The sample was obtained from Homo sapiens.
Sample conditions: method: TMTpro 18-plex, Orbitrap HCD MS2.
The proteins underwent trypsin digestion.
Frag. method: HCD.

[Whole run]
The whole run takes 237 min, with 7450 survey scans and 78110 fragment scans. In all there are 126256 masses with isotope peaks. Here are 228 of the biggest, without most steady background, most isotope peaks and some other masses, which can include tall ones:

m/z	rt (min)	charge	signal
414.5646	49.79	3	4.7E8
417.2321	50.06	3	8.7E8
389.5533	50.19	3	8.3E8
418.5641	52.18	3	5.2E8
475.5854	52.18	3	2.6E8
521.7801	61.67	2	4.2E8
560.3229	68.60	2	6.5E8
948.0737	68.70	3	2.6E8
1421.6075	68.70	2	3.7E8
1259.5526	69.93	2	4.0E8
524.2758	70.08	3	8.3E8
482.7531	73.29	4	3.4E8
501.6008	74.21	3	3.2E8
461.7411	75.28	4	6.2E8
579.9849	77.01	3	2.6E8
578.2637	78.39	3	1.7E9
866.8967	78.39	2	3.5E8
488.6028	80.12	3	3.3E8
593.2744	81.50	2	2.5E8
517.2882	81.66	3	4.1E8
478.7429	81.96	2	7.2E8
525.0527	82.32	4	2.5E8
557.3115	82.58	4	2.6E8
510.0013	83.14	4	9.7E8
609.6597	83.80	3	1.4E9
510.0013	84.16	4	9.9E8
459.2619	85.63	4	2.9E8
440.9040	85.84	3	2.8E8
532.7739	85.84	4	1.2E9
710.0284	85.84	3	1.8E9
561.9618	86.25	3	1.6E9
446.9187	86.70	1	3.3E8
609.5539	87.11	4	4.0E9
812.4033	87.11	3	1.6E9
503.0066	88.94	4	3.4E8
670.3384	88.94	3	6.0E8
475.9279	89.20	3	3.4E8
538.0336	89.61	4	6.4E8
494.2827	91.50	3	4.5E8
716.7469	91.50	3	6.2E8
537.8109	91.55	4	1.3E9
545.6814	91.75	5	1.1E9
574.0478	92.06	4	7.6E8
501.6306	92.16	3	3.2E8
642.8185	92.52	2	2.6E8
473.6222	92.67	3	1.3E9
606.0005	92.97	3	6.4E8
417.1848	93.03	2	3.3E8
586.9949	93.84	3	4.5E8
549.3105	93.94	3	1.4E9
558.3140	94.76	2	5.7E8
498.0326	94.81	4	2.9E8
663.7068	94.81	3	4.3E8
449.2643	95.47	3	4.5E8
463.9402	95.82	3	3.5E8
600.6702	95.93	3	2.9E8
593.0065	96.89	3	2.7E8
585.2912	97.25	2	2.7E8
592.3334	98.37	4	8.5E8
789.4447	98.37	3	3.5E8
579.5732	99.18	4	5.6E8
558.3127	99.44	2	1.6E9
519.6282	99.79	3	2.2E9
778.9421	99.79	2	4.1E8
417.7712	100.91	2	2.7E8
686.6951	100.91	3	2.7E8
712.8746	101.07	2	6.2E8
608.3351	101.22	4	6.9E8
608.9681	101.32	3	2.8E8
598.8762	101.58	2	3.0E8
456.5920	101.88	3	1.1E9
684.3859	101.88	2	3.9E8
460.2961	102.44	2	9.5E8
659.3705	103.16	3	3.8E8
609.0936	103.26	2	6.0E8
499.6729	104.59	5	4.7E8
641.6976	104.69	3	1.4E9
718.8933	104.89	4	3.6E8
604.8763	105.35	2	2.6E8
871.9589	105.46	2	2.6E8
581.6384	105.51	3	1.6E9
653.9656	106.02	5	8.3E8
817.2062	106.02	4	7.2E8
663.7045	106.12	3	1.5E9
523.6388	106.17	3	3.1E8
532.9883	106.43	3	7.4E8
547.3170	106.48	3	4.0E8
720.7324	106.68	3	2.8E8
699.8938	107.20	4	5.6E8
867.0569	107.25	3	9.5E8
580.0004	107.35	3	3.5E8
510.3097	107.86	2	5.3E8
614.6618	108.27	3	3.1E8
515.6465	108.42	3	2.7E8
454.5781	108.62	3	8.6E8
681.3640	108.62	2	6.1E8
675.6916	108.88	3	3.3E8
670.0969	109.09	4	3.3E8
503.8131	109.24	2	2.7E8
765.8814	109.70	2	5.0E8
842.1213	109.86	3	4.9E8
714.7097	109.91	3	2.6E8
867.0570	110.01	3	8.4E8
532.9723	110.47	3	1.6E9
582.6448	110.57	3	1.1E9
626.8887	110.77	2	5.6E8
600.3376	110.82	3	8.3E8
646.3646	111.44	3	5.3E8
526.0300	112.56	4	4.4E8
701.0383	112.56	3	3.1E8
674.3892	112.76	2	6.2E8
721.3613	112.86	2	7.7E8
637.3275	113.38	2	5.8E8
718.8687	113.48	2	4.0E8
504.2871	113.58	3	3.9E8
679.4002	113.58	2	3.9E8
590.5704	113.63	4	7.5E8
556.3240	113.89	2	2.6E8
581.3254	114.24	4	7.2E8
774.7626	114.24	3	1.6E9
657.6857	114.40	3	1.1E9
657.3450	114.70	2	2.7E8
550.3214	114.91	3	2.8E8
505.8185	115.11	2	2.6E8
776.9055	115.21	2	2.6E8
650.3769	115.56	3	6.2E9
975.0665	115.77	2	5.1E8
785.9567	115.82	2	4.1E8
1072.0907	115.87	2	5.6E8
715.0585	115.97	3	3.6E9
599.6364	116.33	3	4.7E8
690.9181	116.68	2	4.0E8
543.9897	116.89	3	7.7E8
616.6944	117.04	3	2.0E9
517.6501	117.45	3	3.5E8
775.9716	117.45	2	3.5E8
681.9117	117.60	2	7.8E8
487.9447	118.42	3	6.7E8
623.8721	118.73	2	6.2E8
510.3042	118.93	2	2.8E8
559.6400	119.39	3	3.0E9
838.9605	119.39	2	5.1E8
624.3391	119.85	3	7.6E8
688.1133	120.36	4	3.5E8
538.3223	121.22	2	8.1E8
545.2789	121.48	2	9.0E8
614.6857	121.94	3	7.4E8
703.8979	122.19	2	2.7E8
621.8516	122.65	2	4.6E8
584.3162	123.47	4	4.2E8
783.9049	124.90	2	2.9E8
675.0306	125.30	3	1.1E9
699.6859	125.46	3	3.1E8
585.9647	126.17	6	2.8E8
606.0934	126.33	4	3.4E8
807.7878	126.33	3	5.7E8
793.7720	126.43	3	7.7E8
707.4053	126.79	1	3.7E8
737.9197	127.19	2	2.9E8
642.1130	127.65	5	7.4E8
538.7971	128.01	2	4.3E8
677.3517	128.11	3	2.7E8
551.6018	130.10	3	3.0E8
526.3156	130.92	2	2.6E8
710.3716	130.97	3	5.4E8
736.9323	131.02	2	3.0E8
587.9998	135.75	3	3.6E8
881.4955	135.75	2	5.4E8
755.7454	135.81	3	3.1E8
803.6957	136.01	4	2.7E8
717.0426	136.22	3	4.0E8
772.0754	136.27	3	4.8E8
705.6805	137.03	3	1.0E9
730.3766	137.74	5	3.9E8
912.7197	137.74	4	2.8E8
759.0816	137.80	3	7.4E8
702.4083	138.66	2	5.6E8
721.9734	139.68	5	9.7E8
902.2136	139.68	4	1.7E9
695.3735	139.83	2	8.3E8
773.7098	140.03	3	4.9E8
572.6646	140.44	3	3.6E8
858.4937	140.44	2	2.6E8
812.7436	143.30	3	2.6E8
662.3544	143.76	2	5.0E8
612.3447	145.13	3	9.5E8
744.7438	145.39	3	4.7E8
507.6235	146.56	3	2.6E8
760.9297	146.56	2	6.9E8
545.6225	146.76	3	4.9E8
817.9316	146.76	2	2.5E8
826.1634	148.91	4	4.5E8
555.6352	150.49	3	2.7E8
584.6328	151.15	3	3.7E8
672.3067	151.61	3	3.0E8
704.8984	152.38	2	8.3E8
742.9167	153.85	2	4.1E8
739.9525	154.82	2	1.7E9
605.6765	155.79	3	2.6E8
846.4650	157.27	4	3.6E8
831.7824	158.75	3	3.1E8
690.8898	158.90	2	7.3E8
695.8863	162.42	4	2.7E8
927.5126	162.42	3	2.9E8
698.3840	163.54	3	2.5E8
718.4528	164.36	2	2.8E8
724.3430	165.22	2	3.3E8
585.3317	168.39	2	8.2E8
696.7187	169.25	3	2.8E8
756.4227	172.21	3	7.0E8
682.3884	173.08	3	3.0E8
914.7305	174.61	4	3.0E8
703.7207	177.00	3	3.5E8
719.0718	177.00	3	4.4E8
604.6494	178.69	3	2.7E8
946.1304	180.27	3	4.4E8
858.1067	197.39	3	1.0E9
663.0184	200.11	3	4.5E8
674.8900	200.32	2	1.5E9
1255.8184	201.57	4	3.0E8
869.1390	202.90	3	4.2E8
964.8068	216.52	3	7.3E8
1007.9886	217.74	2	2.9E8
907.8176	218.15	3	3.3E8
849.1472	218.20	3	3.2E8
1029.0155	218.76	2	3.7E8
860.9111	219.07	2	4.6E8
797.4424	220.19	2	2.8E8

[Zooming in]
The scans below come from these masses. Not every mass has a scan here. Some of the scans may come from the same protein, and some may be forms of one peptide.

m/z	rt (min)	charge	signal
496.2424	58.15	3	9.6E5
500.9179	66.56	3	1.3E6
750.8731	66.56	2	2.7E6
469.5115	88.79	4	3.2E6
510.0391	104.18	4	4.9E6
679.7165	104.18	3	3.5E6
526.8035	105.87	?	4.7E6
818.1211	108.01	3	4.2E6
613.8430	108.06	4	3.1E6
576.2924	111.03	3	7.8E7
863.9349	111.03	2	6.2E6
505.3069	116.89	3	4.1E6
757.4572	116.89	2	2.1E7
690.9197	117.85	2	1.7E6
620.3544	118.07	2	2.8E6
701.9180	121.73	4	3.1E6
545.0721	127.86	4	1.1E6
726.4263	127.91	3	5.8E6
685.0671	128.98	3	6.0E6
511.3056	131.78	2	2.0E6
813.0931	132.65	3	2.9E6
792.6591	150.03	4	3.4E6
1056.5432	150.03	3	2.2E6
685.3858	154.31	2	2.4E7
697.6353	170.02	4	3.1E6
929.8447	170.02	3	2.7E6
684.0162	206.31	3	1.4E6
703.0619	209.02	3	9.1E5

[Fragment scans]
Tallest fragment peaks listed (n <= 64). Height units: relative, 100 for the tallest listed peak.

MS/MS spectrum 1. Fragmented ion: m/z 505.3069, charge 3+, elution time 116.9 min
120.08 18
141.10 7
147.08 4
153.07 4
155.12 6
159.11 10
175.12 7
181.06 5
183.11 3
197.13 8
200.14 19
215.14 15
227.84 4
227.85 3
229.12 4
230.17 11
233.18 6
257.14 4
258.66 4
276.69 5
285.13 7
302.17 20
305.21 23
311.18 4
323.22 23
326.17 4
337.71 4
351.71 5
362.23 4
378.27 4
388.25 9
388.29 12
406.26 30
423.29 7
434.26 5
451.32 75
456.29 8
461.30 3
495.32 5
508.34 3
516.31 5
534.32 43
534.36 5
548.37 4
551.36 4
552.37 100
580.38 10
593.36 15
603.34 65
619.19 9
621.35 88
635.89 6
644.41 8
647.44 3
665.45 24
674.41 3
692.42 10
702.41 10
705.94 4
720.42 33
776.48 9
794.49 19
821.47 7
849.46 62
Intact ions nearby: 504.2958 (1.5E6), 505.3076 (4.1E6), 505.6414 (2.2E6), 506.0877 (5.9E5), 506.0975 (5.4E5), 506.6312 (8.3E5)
Assignments: [(451.32, "y1"), (552.37, "y2"), (276.69, "y2^2"), (665.45, "y3"), (794.49, "y4"), (406.26, "b1"), (534.32, "b2"), (621.35, "b3"), (720.42, "b4"), (849.46, "b5"), (534.36, "y2-H2O"), (647.44, "y3-H2O"), (776.48, "y4-H2O"), (516.31, "b2-H2O"), (603.34, "b3-H2O"), (702.41, "b4-H2O"), (378.27, "a1"), (593.36, "a3"), (692.42, "a4"), (821.47, "a5"), (197.13, "int(IT-H2O)"), (215.14, "int(IT)"), (229.12, "int(VE)"), (305.21, "whole tag")]
Interpretation: (+304.21)-TQSVEITK(+304.21)
Confidence in the match: 0.99
From: CD2-associated protein (CD2AP, Q9Y5K6)

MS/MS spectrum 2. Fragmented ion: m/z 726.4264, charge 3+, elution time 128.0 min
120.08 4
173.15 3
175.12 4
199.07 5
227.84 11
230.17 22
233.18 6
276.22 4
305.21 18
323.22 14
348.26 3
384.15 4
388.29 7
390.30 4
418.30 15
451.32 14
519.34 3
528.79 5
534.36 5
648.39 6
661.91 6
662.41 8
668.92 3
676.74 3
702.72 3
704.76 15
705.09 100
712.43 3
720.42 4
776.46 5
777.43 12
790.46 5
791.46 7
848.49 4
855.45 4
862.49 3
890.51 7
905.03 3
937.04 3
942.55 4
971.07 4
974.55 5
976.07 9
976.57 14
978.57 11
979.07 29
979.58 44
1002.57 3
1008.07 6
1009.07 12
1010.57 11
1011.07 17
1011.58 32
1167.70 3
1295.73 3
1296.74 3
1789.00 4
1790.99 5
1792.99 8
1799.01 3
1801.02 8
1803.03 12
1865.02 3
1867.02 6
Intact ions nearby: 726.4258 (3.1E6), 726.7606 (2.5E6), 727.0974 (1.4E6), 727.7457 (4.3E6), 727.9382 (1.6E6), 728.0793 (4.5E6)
Assignments: [(451.32, "y1"), (855.45, "y4"), (418.30, "b1"), (519.34, "b2"), (648.39, "b3"), (777.43, "b4"), (890.51, "b5"), (661.91, "b6^2"), (790.46, "b8^2"), (534.36, "y2-CH4SO"), (662.41, "y3-CH4SO"), (791.46, "y4-CH4SO"), (390.30, "a1"), (705.09, "prec-CH4SO^3"), (720.42, "prec-H2O^3"), (305.21, "whole tag")]
Interpretation: (+304.21)-LTEELK(+304.21)EQM(+15.99)K(+304.21)
Confidence in the match: 0.90
From: Structural maintenance of chromosomes protein 1A (SMC1A, Q14683)

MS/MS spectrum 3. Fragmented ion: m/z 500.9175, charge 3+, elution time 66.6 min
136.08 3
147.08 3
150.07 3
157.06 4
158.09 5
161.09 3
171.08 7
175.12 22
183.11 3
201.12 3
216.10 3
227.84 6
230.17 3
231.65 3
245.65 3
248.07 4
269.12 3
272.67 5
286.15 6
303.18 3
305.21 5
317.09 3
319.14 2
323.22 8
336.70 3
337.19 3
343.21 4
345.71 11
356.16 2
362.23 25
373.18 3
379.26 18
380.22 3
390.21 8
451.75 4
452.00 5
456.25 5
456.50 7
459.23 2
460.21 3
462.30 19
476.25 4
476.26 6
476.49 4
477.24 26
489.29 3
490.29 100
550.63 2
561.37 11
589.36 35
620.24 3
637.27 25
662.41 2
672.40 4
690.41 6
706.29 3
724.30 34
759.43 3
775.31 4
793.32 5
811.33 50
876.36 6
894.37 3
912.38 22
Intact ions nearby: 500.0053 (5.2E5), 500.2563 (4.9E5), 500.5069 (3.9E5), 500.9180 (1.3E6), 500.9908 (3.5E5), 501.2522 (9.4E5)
Assignments: [(175.12, "y1"), (303.18, "y2"), (390.21, "y3"), (477.24, "y4"), (637.27, "y5"), (319.14, "y5^2"), (724.30, "y6"), (811.33, "y7"), (912.38, "y8"), (362.23, "b1"), (490.29, "b2"), (589.36, "b3"), (690.41, "b4"), (158.09, "y1-NH3"), (286.15, "y2-NH3"), (373.18, "y3-NH3"), (459.23, "y4-H2O"), (460.21, "y4-NH3"), (620.24, "y5-NH3"), (706.29, "y6-H2O"), (793.32, "y7-H2O"), (894.37, "y8-H2O"), (672.40, "b4-H2O"), (759.43, "b5-H2O"), (462.30, "a2"), (561.37, "a3"), (662.41, "a4"), (183.11, "int(VT-H2O)"), (201.12, "int(VT)"), (216.10, "int(SQ)"), (248.07, "int(SC(+57.02))"), (305.21, "whole tag")]
Interpretation: (+304.21)-GQVTSSC(+57.02)SSQR
Confidence in the match: 0.99
From: Glucose 1,6-bisphosphate synthase (PGM2L1, Q6PCE3)

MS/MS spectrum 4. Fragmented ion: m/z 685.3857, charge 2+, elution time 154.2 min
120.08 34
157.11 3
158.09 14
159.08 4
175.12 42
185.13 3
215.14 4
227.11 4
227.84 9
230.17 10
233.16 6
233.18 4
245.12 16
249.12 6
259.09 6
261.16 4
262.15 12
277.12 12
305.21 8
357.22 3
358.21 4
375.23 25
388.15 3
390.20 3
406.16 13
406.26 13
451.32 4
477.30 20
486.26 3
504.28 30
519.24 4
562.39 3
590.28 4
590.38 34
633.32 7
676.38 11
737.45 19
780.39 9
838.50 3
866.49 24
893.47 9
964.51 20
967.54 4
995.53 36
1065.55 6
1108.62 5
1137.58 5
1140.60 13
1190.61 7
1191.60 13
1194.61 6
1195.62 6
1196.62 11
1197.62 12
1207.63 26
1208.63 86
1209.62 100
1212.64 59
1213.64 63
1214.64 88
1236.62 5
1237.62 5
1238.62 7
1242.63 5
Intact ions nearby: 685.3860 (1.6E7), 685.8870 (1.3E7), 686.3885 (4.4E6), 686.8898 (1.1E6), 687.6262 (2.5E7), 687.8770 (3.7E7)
Assignments: [(175.12, "y1"), (262.15, "y2"), (375.23, "y3"), (504.28, "y4"), (633.32, "y5"), (780.39, "y6"), (893.47, "y7"), (964.51, "y8"), (406.26, "b1"), (477.30, "b2"), (590.38, "b3"), (737.45, "b4"), (866.49, "b5"), (995.53, "b6"), (1108.62, "b7"), (157.11, "y1-H2O"), (158.09, "y1-NH3"), (245.12, "y2-NH3"), (357.22, "y3-H2O"), (358.21, "y3-NH3"), (486.26, "y4-H2O"), (562.39, "a3"), (838.50, "a5"), (967.54, "a6"), (676.38, "prec-H2O^2"), (388.15, "int(FEE-H2O)"), (390.20, "int(LFE)"), (406.16, "int(FEE)"), (519.24, "int(LFEE)"), (120.08, "immonium F"), (305.21, "whole tag")]
Interpretation: (+304.21)-TALFEEISR
Confidence in the match: 0.99
From: Structural maintenance of chromosomes protein 1A (SMC1A, Q14683)

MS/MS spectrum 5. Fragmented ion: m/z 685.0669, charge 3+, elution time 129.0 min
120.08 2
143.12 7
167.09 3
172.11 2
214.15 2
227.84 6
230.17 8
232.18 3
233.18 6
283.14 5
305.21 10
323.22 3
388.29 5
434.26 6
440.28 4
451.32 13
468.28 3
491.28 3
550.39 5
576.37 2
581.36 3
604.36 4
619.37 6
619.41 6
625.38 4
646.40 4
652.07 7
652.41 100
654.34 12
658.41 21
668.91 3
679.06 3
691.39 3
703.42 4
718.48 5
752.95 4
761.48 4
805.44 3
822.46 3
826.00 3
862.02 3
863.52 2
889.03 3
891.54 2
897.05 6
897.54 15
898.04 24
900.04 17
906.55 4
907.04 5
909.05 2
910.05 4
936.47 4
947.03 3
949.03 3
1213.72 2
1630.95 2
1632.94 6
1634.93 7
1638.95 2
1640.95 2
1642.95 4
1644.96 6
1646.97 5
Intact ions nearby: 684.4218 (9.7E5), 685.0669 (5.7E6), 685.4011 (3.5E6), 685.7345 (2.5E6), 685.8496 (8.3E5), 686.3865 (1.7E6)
Assignments: [(451.32, "y1"), (550.39, "y2"), (434.26, "b1"), (491.28, "b2"), (604.36, "b3"), (691.39, "b4"), (805.44, "b5"), (619.37, "b6^2"), (668.91, "b7^2"), (619.41, "y3-H3PO4"), (718.48, "y4-H3PO4"), (761.48, "y9-H3PO4^2"), (703.42, "b8-H3PO4^2"), (752.95, "b9-H3PO4^2"), (576.37, "a3"), (652.41, "prec-H3PO4^3"), (679.06, "prec-H2O^3"), (305.21, "whole tag")]
Interpretation: (+304.21)-EGLSNK(+304.21)VS(+79.97)VK(+304.21)
Confidence in the match: 0.99
From: Triple functional domain protein (TRIO, O75962)

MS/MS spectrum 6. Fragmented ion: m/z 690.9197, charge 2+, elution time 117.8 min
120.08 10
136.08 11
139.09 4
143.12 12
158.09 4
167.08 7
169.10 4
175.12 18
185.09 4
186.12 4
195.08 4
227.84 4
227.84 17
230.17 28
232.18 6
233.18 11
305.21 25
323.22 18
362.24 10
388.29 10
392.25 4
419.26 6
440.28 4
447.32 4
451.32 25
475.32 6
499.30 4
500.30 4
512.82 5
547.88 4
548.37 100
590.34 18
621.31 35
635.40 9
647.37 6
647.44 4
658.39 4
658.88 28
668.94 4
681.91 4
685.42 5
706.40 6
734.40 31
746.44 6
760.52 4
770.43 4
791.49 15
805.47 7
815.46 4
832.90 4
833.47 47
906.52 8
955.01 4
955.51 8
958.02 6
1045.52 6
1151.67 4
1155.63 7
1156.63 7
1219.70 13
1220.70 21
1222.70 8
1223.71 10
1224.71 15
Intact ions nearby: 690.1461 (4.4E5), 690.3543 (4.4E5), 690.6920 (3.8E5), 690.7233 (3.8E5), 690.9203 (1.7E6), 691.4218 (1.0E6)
Assignments: [(451.32, "y1"), (548.37, "y2"), (647.44, "y3"), (760.52, "y4"), (419.26, "b1"), (621.31, "b3"), (734.40, "b4"), (833.47, "b5"), (815.46, "b5-H2O"), (805.47, "a5"), (681.91, "prec-H2O^2"), (305.21, "whole tag")]
Interpretation: (+304.21)-NSDLVPK(+304.21)
Confidence in the match: 0.95
From: R3H domain-containing protein 4 (R3HDM4, Q96D70)

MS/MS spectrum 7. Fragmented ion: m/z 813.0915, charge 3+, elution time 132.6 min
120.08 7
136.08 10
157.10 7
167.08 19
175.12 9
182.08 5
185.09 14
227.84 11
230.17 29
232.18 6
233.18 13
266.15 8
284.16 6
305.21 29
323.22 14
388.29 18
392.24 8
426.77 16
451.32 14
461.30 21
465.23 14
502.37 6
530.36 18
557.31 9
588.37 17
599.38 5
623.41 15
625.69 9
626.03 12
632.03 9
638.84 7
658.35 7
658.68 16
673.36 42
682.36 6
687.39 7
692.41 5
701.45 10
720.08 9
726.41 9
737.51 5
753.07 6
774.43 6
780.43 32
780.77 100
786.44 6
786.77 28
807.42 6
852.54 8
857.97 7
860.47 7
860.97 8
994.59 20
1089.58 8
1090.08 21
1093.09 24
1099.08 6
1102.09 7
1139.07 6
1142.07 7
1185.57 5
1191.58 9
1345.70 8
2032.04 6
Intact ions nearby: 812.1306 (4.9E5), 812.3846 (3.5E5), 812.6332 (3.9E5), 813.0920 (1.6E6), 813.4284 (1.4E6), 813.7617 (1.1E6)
Assignments: [(182.08, "y1"), (465.23, "y4"), (994.59, "y6"), (737.51, "b1"), (852.54, "b2"), (426.77, "b2^2"), (557.31, "b4^2"), (638.84, "b5^2"), (1345.70, "b6-H3PO4"), (673.36, "b6-H3PO4^2"), (780.43, "prec-H3PO4^3"), (807.42, "prec-NH3^3"), (266.15, "int(PSV-H2O)"), (284.16, "int(PSV)"), (136.08, "immonium Y"), (305.21, "whole tag")]
Interpretation: (+304.21)-K(+304.21)DTC(+57.02)YS(+79.97)PK(+304.21)PSVY
Confidence in the match: 0.99
From: CD2-associated protein (CD2AP, Q9Y5K6)

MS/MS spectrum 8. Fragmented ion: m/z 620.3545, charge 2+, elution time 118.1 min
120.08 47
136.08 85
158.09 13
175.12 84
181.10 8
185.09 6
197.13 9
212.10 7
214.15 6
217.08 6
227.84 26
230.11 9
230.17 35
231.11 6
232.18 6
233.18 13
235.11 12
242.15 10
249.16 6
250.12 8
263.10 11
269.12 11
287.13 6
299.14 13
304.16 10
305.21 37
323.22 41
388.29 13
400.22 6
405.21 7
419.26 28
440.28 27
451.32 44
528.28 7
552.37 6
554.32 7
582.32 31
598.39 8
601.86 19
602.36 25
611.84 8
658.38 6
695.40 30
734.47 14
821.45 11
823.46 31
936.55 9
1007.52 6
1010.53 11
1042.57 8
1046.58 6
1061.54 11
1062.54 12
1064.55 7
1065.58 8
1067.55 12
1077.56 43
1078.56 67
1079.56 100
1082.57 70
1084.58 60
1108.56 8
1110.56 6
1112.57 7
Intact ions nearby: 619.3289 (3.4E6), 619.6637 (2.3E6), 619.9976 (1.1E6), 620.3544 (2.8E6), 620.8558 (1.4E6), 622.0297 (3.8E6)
Assignments: [(175.12, "y1"), (304.16, "y2"), (658.38, "y5"), (821.45, "y6"), (419.26, "b1"), (582.32, "b2"), (695.40, "b3"), (823.46, "b4"), (936.55, "b5"), (1065.58, "b6"), (158.09, "y1-NH3"), (287.13, "y2-NH3"), (400.22, "y3-NH3"), (528.28, "y4-NH3"), (554.32, "a2"), (611.84, "prec-NH3^2"), (405.21, "int(YIQ)"), (136.08, "immonium Y"), (305.21, "whole tag")]
Interpretation: (+304.21)-NYIQIER
Confidence in the match: 0.99
From: E3 ubiquitin-protein ligase TRIM22 (TRIM22, Q8IYM9)

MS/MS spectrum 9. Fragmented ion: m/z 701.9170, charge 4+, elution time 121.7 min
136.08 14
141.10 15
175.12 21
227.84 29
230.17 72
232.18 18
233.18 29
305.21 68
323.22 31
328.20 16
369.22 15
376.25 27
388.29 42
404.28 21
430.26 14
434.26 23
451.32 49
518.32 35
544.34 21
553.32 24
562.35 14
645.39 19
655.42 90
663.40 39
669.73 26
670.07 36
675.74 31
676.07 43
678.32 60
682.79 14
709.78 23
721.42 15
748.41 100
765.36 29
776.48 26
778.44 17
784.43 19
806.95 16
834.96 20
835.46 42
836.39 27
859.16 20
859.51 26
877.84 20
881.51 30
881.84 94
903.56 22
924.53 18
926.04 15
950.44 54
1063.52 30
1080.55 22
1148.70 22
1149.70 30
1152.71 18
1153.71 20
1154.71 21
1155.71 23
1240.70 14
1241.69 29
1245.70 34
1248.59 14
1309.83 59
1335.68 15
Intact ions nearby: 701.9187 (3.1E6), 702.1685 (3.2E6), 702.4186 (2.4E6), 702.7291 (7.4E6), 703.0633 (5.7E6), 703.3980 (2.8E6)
Assignments: [(451.32, "y1"), (1309.83, "y6"), (655.42, "y6^2"), (709.78, "y11^3"), (434.26, "b1"), (678.32, "b3"), (765.36, "b4"), (836.39, "b5"), (950.44, "b6"), (1063.52, "b7"), (748.41, "b8^2"), (859.51, "int(PSELK(+304.21))"), (305.21, "whole tag")]
Interpretation: (+304.21)-EEDSANLK(+304.21)PSELK(+304.21)K(+304.21)
Confidence in the match: 0.99
From: CD2-associated protein (CD2AP, Q9Y5K6)

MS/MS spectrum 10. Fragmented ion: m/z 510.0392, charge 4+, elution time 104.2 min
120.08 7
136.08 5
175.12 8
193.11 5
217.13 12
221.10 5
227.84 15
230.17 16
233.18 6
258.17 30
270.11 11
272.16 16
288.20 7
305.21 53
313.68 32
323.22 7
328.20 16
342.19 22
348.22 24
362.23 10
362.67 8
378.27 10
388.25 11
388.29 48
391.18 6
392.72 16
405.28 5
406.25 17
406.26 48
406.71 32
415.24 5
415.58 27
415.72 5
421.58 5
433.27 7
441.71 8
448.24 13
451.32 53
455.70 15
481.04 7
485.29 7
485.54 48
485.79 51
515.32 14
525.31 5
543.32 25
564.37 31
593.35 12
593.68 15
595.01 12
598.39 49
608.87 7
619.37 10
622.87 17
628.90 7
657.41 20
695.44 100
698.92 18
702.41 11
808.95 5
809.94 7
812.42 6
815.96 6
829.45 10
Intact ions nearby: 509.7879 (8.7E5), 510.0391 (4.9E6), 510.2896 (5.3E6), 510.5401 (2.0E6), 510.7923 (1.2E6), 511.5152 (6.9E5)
Assignments: [(451.32, "y1"), (598.39, "y2"), (695.44, "y3"), (348.22, "y3^2"), (564.37, "y4^2"), (628.90, "y5^2"), (657.41, "y6^2"), (406.26, "b1"), (543.32, "b2"), (272.16, "b2^2"), (362.67, "b3^2"), (391.18, "b4^2"), (455.70, "b5^2"), (448.24, "b6^3"), (698.92, "y7-H3PO4^2"), (525.31, "b2-H2O"), (313.68, "b3-H3PO4^2"), (342.19, "b4-H3PO4^2"), (812.42, "b5-H3PO4"), (406.71, "b5-H3PO4^2"), (622.87, "b6-H3PO4^2"), (378.27, "a1"), (515.32, "a2"), (485.54, "prec-H3PO4^4"), (619.37, "int(GEK(+304.21))"), (120.08, "immonium F"), (305.21, "whole tag"), (485.79, "prec-H3PO4^4 M+1")]
Interpretation: (+304.21)-THT(+79.97)GEK(+304.21)PFK(+304.21)
Confidence in the match: 0.99
From: Zinc finger protein 544 (ZNF544, Q6NX49) (or a close relative)

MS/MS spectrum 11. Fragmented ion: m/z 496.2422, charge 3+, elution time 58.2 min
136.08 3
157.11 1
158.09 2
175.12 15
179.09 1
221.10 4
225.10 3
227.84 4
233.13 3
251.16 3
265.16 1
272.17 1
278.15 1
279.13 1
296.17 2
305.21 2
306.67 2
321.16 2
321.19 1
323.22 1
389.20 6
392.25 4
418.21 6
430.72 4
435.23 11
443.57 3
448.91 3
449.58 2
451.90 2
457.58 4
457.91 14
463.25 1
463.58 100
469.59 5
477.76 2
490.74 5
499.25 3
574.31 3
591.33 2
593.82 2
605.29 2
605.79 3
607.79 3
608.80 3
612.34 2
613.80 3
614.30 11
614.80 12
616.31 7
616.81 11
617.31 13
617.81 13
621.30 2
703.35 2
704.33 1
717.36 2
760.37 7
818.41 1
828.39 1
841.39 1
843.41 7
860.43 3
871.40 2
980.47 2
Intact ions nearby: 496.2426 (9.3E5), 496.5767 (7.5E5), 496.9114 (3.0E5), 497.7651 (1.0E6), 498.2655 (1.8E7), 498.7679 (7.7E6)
Assignments: [(175.12, "y1"), (435.23, "y3"), (591.33, "y4"), (296.17, "y4^2"), (389.20, "y6^2"), (392.25, "b1"), (265.16, "b2^2"), (157.11, "y1-H2O"), (158.09, "y1-NH3"), (321.16, "y2-NH3"), (418.21, "y3-NH3"), (574.31, "y4-NH3"), (703.35, "y5-NH3"), (760.37, "y6-NH3"), (860.43, "y7-H3PO4"), (430.72, "y7-H3PO4^2"), (499.25, "y8-H3PO4^2"), (612.34, "b3-H3PO4"), (306.67, "b3-H3PO4^2"), (477.76, "b6-H3PO4^2"), (463.58, "prec-H3PO4^3"), (136.08, "immonium Y"), (305.21, "whole tag")]
Interpretation: (+304.21)-SHT(+79.97)GERPYR
Confidence in the match: 0.99
From: Zinc finger protein 768 (ZNF768, Q9H5H4) (or a close relative)

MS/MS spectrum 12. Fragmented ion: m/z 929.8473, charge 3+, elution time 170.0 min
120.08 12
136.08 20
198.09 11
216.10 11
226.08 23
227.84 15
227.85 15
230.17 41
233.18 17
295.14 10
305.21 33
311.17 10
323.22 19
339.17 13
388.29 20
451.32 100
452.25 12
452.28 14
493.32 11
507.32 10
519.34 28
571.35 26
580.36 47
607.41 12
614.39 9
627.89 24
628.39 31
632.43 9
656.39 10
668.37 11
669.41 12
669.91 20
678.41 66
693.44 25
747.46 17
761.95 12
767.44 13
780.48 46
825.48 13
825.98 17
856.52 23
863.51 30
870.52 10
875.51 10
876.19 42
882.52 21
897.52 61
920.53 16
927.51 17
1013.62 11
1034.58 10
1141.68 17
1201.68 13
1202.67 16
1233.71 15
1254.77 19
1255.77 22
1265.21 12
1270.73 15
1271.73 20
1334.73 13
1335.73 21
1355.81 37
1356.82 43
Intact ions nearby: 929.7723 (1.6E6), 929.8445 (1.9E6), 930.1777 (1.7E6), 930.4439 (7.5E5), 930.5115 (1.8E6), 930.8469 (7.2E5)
Assignments: [(451.32, "y1"), (580.36, "y2"), (693.44, "y3"), (780.48, "y4"), (927.51, "y5"), (452.28, "b1"), (1013.62, "b3"), (507.32, "b3^2"), (1141.68, "b4"), (571.35, "b4^2"), (1254.77, "b5"), (627.89, "b5^2"), (1355.81, "b6"), (678.41, "b6^2"), (863.51, "y5-CH4SO"), (1334.73, "y9-H3PO4"), (669.41, "b6-H2O^2"), (825.48, "b9-H3PO4^2"), (120.08, "immonium F"), (305.21, "whole tag"), (628.39, "b5^2 M+1"), (825.98, "b9-H3PO4^2 M+1"), (1255.77, "b5 M+1"), (1335.73, "y9-H3PO4 M+1"), (1356.82, "b6 M+1")]
Interpretation: (+304.21)-FK(+304.21)EQLTPS(+79.97)QIM(+15.99)SLEK(+304.21)
Confidence in the match: 0.98
From: Transcription factor A, mitochondrial (TFAM, Q00059)

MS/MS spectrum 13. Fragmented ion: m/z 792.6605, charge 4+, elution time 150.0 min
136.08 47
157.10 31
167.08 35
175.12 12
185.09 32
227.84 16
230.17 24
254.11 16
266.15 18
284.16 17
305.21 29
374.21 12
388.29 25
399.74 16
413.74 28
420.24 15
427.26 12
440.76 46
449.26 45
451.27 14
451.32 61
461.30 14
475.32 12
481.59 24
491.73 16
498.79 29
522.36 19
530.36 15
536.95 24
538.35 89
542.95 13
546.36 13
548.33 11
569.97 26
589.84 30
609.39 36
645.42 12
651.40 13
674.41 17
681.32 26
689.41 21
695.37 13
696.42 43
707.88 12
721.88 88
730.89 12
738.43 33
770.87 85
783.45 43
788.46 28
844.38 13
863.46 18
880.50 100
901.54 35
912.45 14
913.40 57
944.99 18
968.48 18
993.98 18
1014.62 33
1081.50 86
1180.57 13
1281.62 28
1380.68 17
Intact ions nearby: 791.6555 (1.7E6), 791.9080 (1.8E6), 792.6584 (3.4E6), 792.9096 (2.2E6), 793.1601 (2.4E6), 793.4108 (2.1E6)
Assignments: [(451.32, "y1"), (538.35, "y2"), (609.39, "y3"), (696.42, "y4"), (783.45, "y5"), (880.50, "y6"), (440.76, "y6^2"), (420.24, "b1"), (681.32, "b3"), (844.38, "b4"), (770.87, "b7^2"), (912.45, "b10^2"), (993.98, "b11^2"), (913.40, "b5-H3PO4"), (721.88, "b7-H3PO4^2"), (863.46, "b10-H3PO4^2"), (944.99, "b11-H3PO4^2"), (157.10, "int(PS-CO)"), (167.08, "int(PS-H2O)"), (185.09, "int(PS)"), (266.15, "int(PSV-H2O)"), (284.16, "int(PSV)"), (530.36, "int(PK(+304.21))"), (136.08, "immonium Y"), (305.21, "whole tag")]
Interpretation: (+304.21)-DTC(+57.02)YS(+79.97)PK(+304.21)PSVYLSTPSSASK(+304.21)
Confidence in the match: 0.98
From: CD2-associated protein (CD2AP, Q9Y5K6)

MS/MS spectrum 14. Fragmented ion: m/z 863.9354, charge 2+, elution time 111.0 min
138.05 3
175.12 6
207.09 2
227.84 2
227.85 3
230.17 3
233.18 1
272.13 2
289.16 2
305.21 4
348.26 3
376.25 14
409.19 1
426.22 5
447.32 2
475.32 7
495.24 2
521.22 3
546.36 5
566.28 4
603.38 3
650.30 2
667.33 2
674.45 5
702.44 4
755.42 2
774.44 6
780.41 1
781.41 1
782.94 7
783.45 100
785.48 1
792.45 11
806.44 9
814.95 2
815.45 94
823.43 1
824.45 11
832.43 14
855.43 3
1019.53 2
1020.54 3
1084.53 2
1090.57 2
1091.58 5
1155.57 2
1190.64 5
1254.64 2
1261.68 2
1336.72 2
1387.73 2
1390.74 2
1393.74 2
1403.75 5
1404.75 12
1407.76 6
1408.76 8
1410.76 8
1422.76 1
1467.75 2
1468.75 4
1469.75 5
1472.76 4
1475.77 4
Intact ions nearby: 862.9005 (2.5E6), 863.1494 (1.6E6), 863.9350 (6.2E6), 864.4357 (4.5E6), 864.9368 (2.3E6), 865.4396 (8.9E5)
Assignments: [(175.12, "y1"), (289.16, "y2"), (426.22, "y3"), (376.25, "b1"), (475.32, "b2"), (546.36, "b3"), (603.38, "b4"), (702.44, "b5"), (272.13, "y2-NH3"), (409.19, "y3-NH3"), (495.24, "y4-H3PO4"), (566.28, "y5-H3PO4"), (667.33, "y6-H3PO4"), (780.41, "y7-H3PO4"), (785.48, "b6-CH4SO"), (348.26, "a1"), (447.32, "a2"), (674.45, "a5"), (814.95, "prec-H3PO4^2"), (305.21, "whole tag")]
Interpretation: (+304.21)-AVAGVM(+15.99)ITAS(+79.97)HNR
Confidence in the match: 0.95
From: Glucose 1,6-bisphosphate synthase (PGM2L1, Q6PCE3)

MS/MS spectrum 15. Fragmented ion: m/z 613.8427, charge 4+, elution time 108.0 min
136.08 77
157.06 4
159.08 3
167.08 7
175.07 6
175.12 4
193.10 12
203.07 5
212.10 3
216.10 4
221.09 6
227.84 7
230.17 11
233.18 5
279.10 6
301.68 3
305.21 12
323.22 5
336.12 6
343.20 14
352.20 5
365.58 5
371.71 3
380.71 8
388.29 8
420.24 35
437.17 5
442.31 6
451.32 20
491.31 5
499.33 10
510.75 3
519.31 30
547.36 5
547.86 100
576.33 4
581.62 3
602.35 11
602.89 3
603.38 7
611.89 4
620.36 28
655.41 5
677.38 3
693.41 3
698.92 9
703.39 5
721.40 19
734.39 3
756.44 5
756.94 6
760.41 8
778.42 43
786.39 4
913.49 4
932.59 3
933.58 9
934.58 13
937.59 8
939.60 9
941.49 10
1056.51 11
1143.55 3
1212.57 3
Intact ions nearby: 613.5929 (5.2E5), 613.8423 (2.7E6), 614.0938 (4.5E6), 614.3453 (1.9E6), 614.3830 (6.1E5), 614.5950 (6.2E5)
Assignments: [(451.32, "y1"), (442.31, "y2^2"), (499.33, "y3^2"), (547.86, "y4^2"), (365.58, "y4^3"), (611.89, "y5^2"), (655.41, "y6^2"), (698.92, "y7^2"), (756.44, "y8^2"), (420.24, "b1"), (519.31, "b2"), (620.36, "b3"), (721.40, "b4"), (778.42, "b5"), (941.49, "b6"), (1056.51, "b7"), (1143.55, "b8"), (603.38, "y5-NH3^2"), (602.35, "b3-H2O"), (703.39, "b4-H2O"), (760.41, "b5-H2O"), (1212.57, "b9-H2O"), (491.31, "a2"), (693.41, "a4"), (913.49, "a6"), (157.06, "int(SS-H2O)"), (159.08, "int(TG)"), (175.07, "int(SS)"), (193.10, "int(GY-CO)"), (203.07, "int(DS)"), (212.10, "int(PN)"), (216.10, "int(SQ)"), (221.09, "int(GY)"), (279.10, "int(YD)"), (336.12, "int(GYD)"), (437.17, "int(TGYD)"), (136.08, "immonium Y"), (305.21, "whole tag"), (756.94, "y8^2 M+1")]
Interpretation: (+304.21)-DVTTGYDSSQPNK(+304.21)K(+304.21)
Confidence in the match: 0.99
From: Glucose 1,6-bisphosphate synthase (PGM2L1, Q6PCE3)

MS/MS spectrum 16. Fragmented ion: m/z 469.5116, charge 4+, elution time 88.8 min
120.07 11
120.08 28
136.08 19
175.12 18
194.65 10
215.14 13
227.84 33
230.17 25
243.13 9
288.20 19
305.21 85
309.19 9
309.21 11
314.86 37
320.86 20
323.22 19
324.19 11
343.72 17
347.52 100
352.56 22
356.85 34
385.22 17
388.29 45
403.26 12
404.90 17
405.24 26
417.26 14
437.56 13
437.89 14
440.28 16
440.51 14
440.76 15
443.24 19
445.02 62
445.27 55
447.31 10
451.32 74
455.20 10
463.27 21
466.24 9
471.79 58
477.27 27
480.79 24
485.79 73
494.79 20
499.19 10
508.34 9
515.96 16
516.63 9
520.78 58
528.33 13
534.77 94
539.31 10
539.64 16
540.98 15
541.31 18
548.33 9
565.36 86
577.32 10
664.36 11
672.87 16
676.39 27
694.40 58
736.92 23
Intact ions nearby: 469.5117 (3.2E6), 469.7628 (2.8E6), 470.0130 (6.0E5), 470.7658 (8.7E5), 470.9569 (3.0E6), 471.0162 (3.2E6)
Assignments: [(451.32, "y1"), (565.36, "y2"), (694.40, "y3"), (309.21, "b2^2"), (466.24, "b4^2"), (534.77, "b5^2"), (356.85, "b5^3"), (437.56, "b7^3"), (548.33, "y2-NH3"), (676.39, "y3-H2O"), (343.72, "b3-H3PO4^2"), (417.26, "b4-H3PO4^2"), (485.79, "b5-H3PO4^2"), (445.02, "prec-H3PO4^4"), (120.08, "immonium F"), (305.21, "whole tag"), (437.89, "b7^3 M+1"), (445.27, "prec-H3PO4^4 M+1")]
Interpretation: (+304.21)-RRS(+79.97)FHIENK(+304.21)
Confidence in the match: 0.99
From: Kinesin-like protein KIF16B (KIF16B, Q96L93)

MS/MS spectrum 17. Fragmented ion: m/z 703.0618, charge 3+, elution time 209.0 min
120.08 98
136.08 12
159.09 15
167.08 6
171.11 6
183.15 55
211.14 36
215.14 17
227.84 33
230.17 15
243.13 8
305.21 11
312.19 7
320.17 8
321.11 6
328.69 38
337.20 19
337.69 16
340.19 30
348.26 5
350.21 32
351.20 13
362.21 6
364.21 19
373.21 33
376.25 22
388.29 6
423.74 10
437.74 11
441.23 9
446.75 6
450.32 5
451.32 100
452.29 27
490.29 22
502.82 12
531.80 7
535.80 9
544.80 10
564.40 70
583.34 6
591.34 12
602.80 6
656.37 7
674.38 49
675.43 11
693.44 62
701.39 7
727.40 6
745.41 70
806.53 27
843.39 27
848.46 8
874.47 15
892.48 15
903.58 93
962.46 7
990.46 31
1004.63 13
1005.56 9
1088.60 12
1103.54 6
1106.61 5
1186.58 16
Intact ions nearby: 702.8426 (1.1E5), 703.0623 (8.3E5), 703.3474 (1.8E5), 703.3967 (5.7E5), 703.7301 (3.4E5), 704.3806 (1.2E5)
Assignments: [(451.32, "y1"), (564.40, "y2"), (693.44, "y3"), (806.53, "y4"), (903.58, "y5"), (452.29, "y5^2"), (1004.63, "y6"), (502.82, "y6^2"), (376.25, "b1"), (490.29, "b2"), (591.34, "b3"), (843.39, "b5"), (990.46, "b6"), (1103.54, "b7"), (675.43, "y3-H2O"), (674.38, "b4-H3PO4"), (745.41, "b5-H3PO4"), (892.48, "b6-H3PO4"), (1005.56, "b7-H3PO4"), (1106.61, "b8-H3PO4"), (1186.58, "b8-H2O"), (348.26, "a1"), (962.46, "a6"), (183.15, "int(PL-CO)"), (211.14, "int(PL)"), (215.14, "int(LT)"), (243.13, "int(LE)"), (312.19, "int(LTP)"), (340.19, "int(PLE)"), (362.21, "int(FLT)"), (441.23, "int(TPLE)"), (120.08, "immonium F"), (305.21, "whole tag")]
Interpretation: (+304.21)-ANTT(+79.97)AFLTPLEIK(+304.21)
Confidence in the match: 0.95
From: CD2-associated protein (CD2AP, Q9Y5K6)

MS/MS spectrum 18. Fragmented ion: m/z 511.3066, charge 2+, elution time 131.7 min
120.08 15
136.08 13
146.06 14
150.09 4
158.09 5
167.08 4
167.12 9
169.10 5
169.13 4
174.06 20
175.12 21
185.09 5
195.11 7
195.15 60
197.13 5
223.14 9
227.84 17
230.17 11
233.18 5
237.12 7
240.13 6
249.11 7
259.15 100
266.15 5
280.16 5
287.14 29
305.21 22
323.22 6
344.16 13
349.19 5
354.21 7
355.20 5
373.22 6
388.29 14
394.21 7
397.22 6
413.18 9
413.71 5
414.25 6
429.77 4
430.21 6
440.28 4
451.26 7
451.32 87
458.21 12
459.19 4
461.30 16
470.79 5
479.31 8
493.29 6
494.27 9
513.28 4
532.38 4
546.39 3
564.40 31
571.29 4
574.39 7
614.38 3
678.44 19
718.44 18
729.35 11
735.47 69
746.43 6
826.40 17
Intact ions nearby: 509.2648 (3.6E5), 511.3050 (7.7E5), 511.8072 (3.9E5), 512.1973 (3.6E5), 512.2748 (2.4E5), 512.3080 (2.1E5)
Assignments: [(451.32, "y1"), (678.44, "y4"), (735.47, "y5"), (174.06, "b1"), (287.14, "b2"), (344.16, "b3"), (571.29, "b6"), (718.44, "y5-NH3"), (146.06, "a1"), (259.15, "a2"), (305.21, "whole tag")]
Interpretation: (+42.01)-MLGGLGK(+304.21)
Confidence in the match: 0.65
Not ruled out: (+42.01)-MLGGGLK(+304.21) - 0.30
From: Protein FAM25A (FAM25A, B3EWG3), if the peptide is right

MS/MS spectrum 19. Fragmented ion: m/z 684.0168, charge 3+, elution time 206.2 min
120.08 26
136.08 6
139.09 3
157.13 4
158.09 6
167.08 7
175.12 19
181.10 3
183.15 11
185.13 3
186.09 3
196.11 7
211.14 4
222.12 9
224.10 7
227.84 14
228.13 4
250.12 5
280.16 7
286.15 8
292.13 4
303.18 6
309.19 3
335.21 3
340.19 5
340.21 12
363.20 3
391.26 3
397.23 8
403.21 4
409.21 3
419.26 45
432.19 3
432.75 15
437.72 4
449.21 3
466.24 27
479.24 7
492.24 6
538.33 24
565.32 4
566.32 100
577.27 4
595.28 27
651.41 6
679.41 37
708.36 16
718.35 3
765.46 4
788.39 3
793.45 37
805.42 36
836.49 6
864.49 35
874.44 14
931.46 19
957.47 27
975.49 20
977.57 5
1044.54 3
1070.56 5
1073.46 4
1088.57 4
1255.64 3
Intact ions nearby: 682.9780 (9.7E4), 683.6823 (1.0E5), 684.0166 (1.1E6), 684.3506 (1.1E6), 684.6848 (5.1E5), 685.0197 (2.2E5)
Assignments: [(175.12, "y1"), (303.18, "y2"), (466.24, "y3"), (595.28, "y4"), (708.36, "y5"), (805.42, "y6"), (403.21, "y6^2"), (1073.46, "y8"), (419.26, "b1"), (566.32, "b2"), (679.41, "b3"), (793.45, "b4"), (864.49, "b5"), (977.57, "b6"), (158.09, "y1-NH3"), (286.15, "y2-NH3"), (449.21, "y3-NH3"), (577.27, "y4-H2O"), (788.39, "y6-NH3"), (874.44, "y7-H3PO4"), (437.72, "y7-H3PO4^2"), (975.49, "y8-H3PO4"), (1088.57, "y9-H3PO4"), (391.26, "a1"), (538.33, "a2"), (651.41, "a3"), (765.46, "a4"), (836.49, "a5"), (157.13, "int(AL-CO)"), (183.15, "int(PI-CO)"), (185.13, "int(AL)"), (186.09, "int(NA)"), (211.14, "int(PI)"), (228.13, "int(LN)"), (292.13, "int(YQ)"), (340.19, "int(PIE)"), (120.08, "immonium F"), (136.08, "immonium Y")]
Interpretation: (+304.21)-NFLNALTS(+79.97)PIEYQR
Confidence in the match: 0.98
From: Triple functional domain protein (TRIO, O75962)

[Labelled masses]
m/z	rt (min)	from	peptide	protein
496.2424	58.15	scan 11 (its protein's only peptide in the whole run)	(+304.21)-SHT(+79.97)GERPYR	ZNF768 (or a close relative) (rests on one peptide)
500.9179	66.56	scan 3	(+304.21)-GQVTSSC(+57.02)SSQR	PGM2L1
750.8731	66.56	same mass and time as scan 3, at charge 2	(+304.21)-GQVTSSC(+57.02)SSQR	PGM2L1
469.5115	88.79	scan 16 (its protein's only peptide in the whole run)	(+304.21)-RRS(+79.97)FHIENK(+304.21)	KIF16B (rests on one peptide)
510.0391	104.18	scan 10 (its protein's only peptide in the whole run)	(+304.21)-THT(+79.97)GEK(+304.21)PFK(+304.21)	ZNF544 (or a close relative) (rests on one peptide)
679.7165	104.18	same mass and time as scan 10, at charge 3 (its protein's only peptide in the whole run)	(+304.21)-THT(+79.97)GEK(+304.21)PFK(+304.21)	ZNF544 (or a close relative) (rests on one peptide)
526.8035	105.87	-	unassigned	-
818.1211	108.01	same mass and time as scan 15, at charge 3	(+304.21)-DVTTGYDSSQPNK(+304.21)K(+304.21)	PGM2L1
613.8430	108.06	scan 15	(+304.21)-DVTTGYDSSQPNK(+304.21)K(+304.21)	PGM2L1
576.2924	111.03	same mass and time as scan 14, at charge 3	(+304.21)-AVAGVM(+15.99)ITAS(+79.97)HNR	PGM2L1
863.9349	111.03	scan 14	(+304.21)-AVAGVM(+15.99)ITAS(+79.97)HNR	PGM2L1
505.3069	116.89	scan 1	(+304.21)-TQSVEITK(+304.21)	CD2AP
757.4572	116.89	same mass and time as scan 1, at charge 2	(+304.21)-TQSVEITK(+304.21)	CD2AP
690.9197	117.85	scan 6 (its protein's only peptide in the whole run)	(+304.21)-NSDLVPK(+304.21)	R3HDM4 (rests on one peptide)
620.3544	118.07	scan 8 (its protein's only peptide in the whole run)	(+304.21)-NYIQIER	TRIM22 (rests on one peptide)
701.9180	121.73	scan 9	(+304.21)-EEDSANLK(+304.21)PSELK(+304.21)K(+304.21)	CD2AP
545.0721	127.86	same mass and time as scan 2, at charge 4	(+304.21)-LTEELK(+304.21)EQM(+15.99)K(+304.21)	SMC1A
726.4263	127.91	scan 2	(+304.21)-LTEELK(+304.21)EQM(+15.99)K(+304.21)	SMC1A
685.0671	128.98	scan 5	(+304.21)-EGLSNK(+304.21)VS(+79.97)VK(+304.21)	TRIO
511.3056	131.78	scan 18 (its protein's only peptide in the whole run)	(+42.01)-MLGGLGK(+304.21) (uncertain)	FAM25A, if the peptide is right (rests on one peptide)
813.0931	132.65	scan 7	(+304.21)-K(+304.21)DTC(+57.02)YS(+79.97)PK(+304.21)PSVY	CD2AP
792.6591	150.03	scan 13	(+304.21)-DTC(+57.02)YS(+79.97)PK(+304.21)PSVYLSTPSSASK(+304.21)	CD2AP
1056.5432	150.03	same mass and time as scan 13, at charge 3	(+304.21)-DTC(+57.02)YS(+79.97)PK(+304.21)PSVYLSTPSSASK(+304.21)	CD2AP
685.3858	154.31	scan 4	(+304.21)-TALFEEISR	SMC1A
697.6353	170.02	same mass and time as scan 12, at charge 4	(+304.21)-FK(+304.21)EQLTPS(+79.97)QIM(+15.99)SLEK(+304.21)	TFAM
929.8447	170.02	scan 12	(+304.21)-FK(+304.21)EQLTPS(+79.97)QIM(+15.99)SLEK(+304.21)	TFAM
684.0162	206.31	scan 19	(+304.21)-NFLNALTS(+79.97)PIEYQR	TRIO
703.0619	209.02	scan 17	(+304.21)-ANTT(+79.97)AFLTPLEIK(+304.21)	CD2AP

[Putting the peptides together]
- Scans 1, 7, 9, 13 and 17: 5 peptides of CD2-associated protein (CD2AP, Q9Y5K6). These scans cover residues 254-261 and 524-570 of its 639 residues.
- Scans 2 and 4: 2 peptides of Structural maintenance of chromosomes protein 1A (SMC1A, Q14683). These scans cover residues 152-160 and 681-690 of its 1233 residues.
- Scans 3, 14 and 15: 3 peptides of Glucose 1,6-bisphosphate synthase (PGM2L1, Q6PCE3). These scans cover residues 119-129, 166-178 and 530-543 of its 622 residues.
- Scans 5 and 19: 2 peptides of Triple functional domain protein (TRIO, O75962). These scans cover residues 2275-2288 and 2664-2673 of its 3097 residues.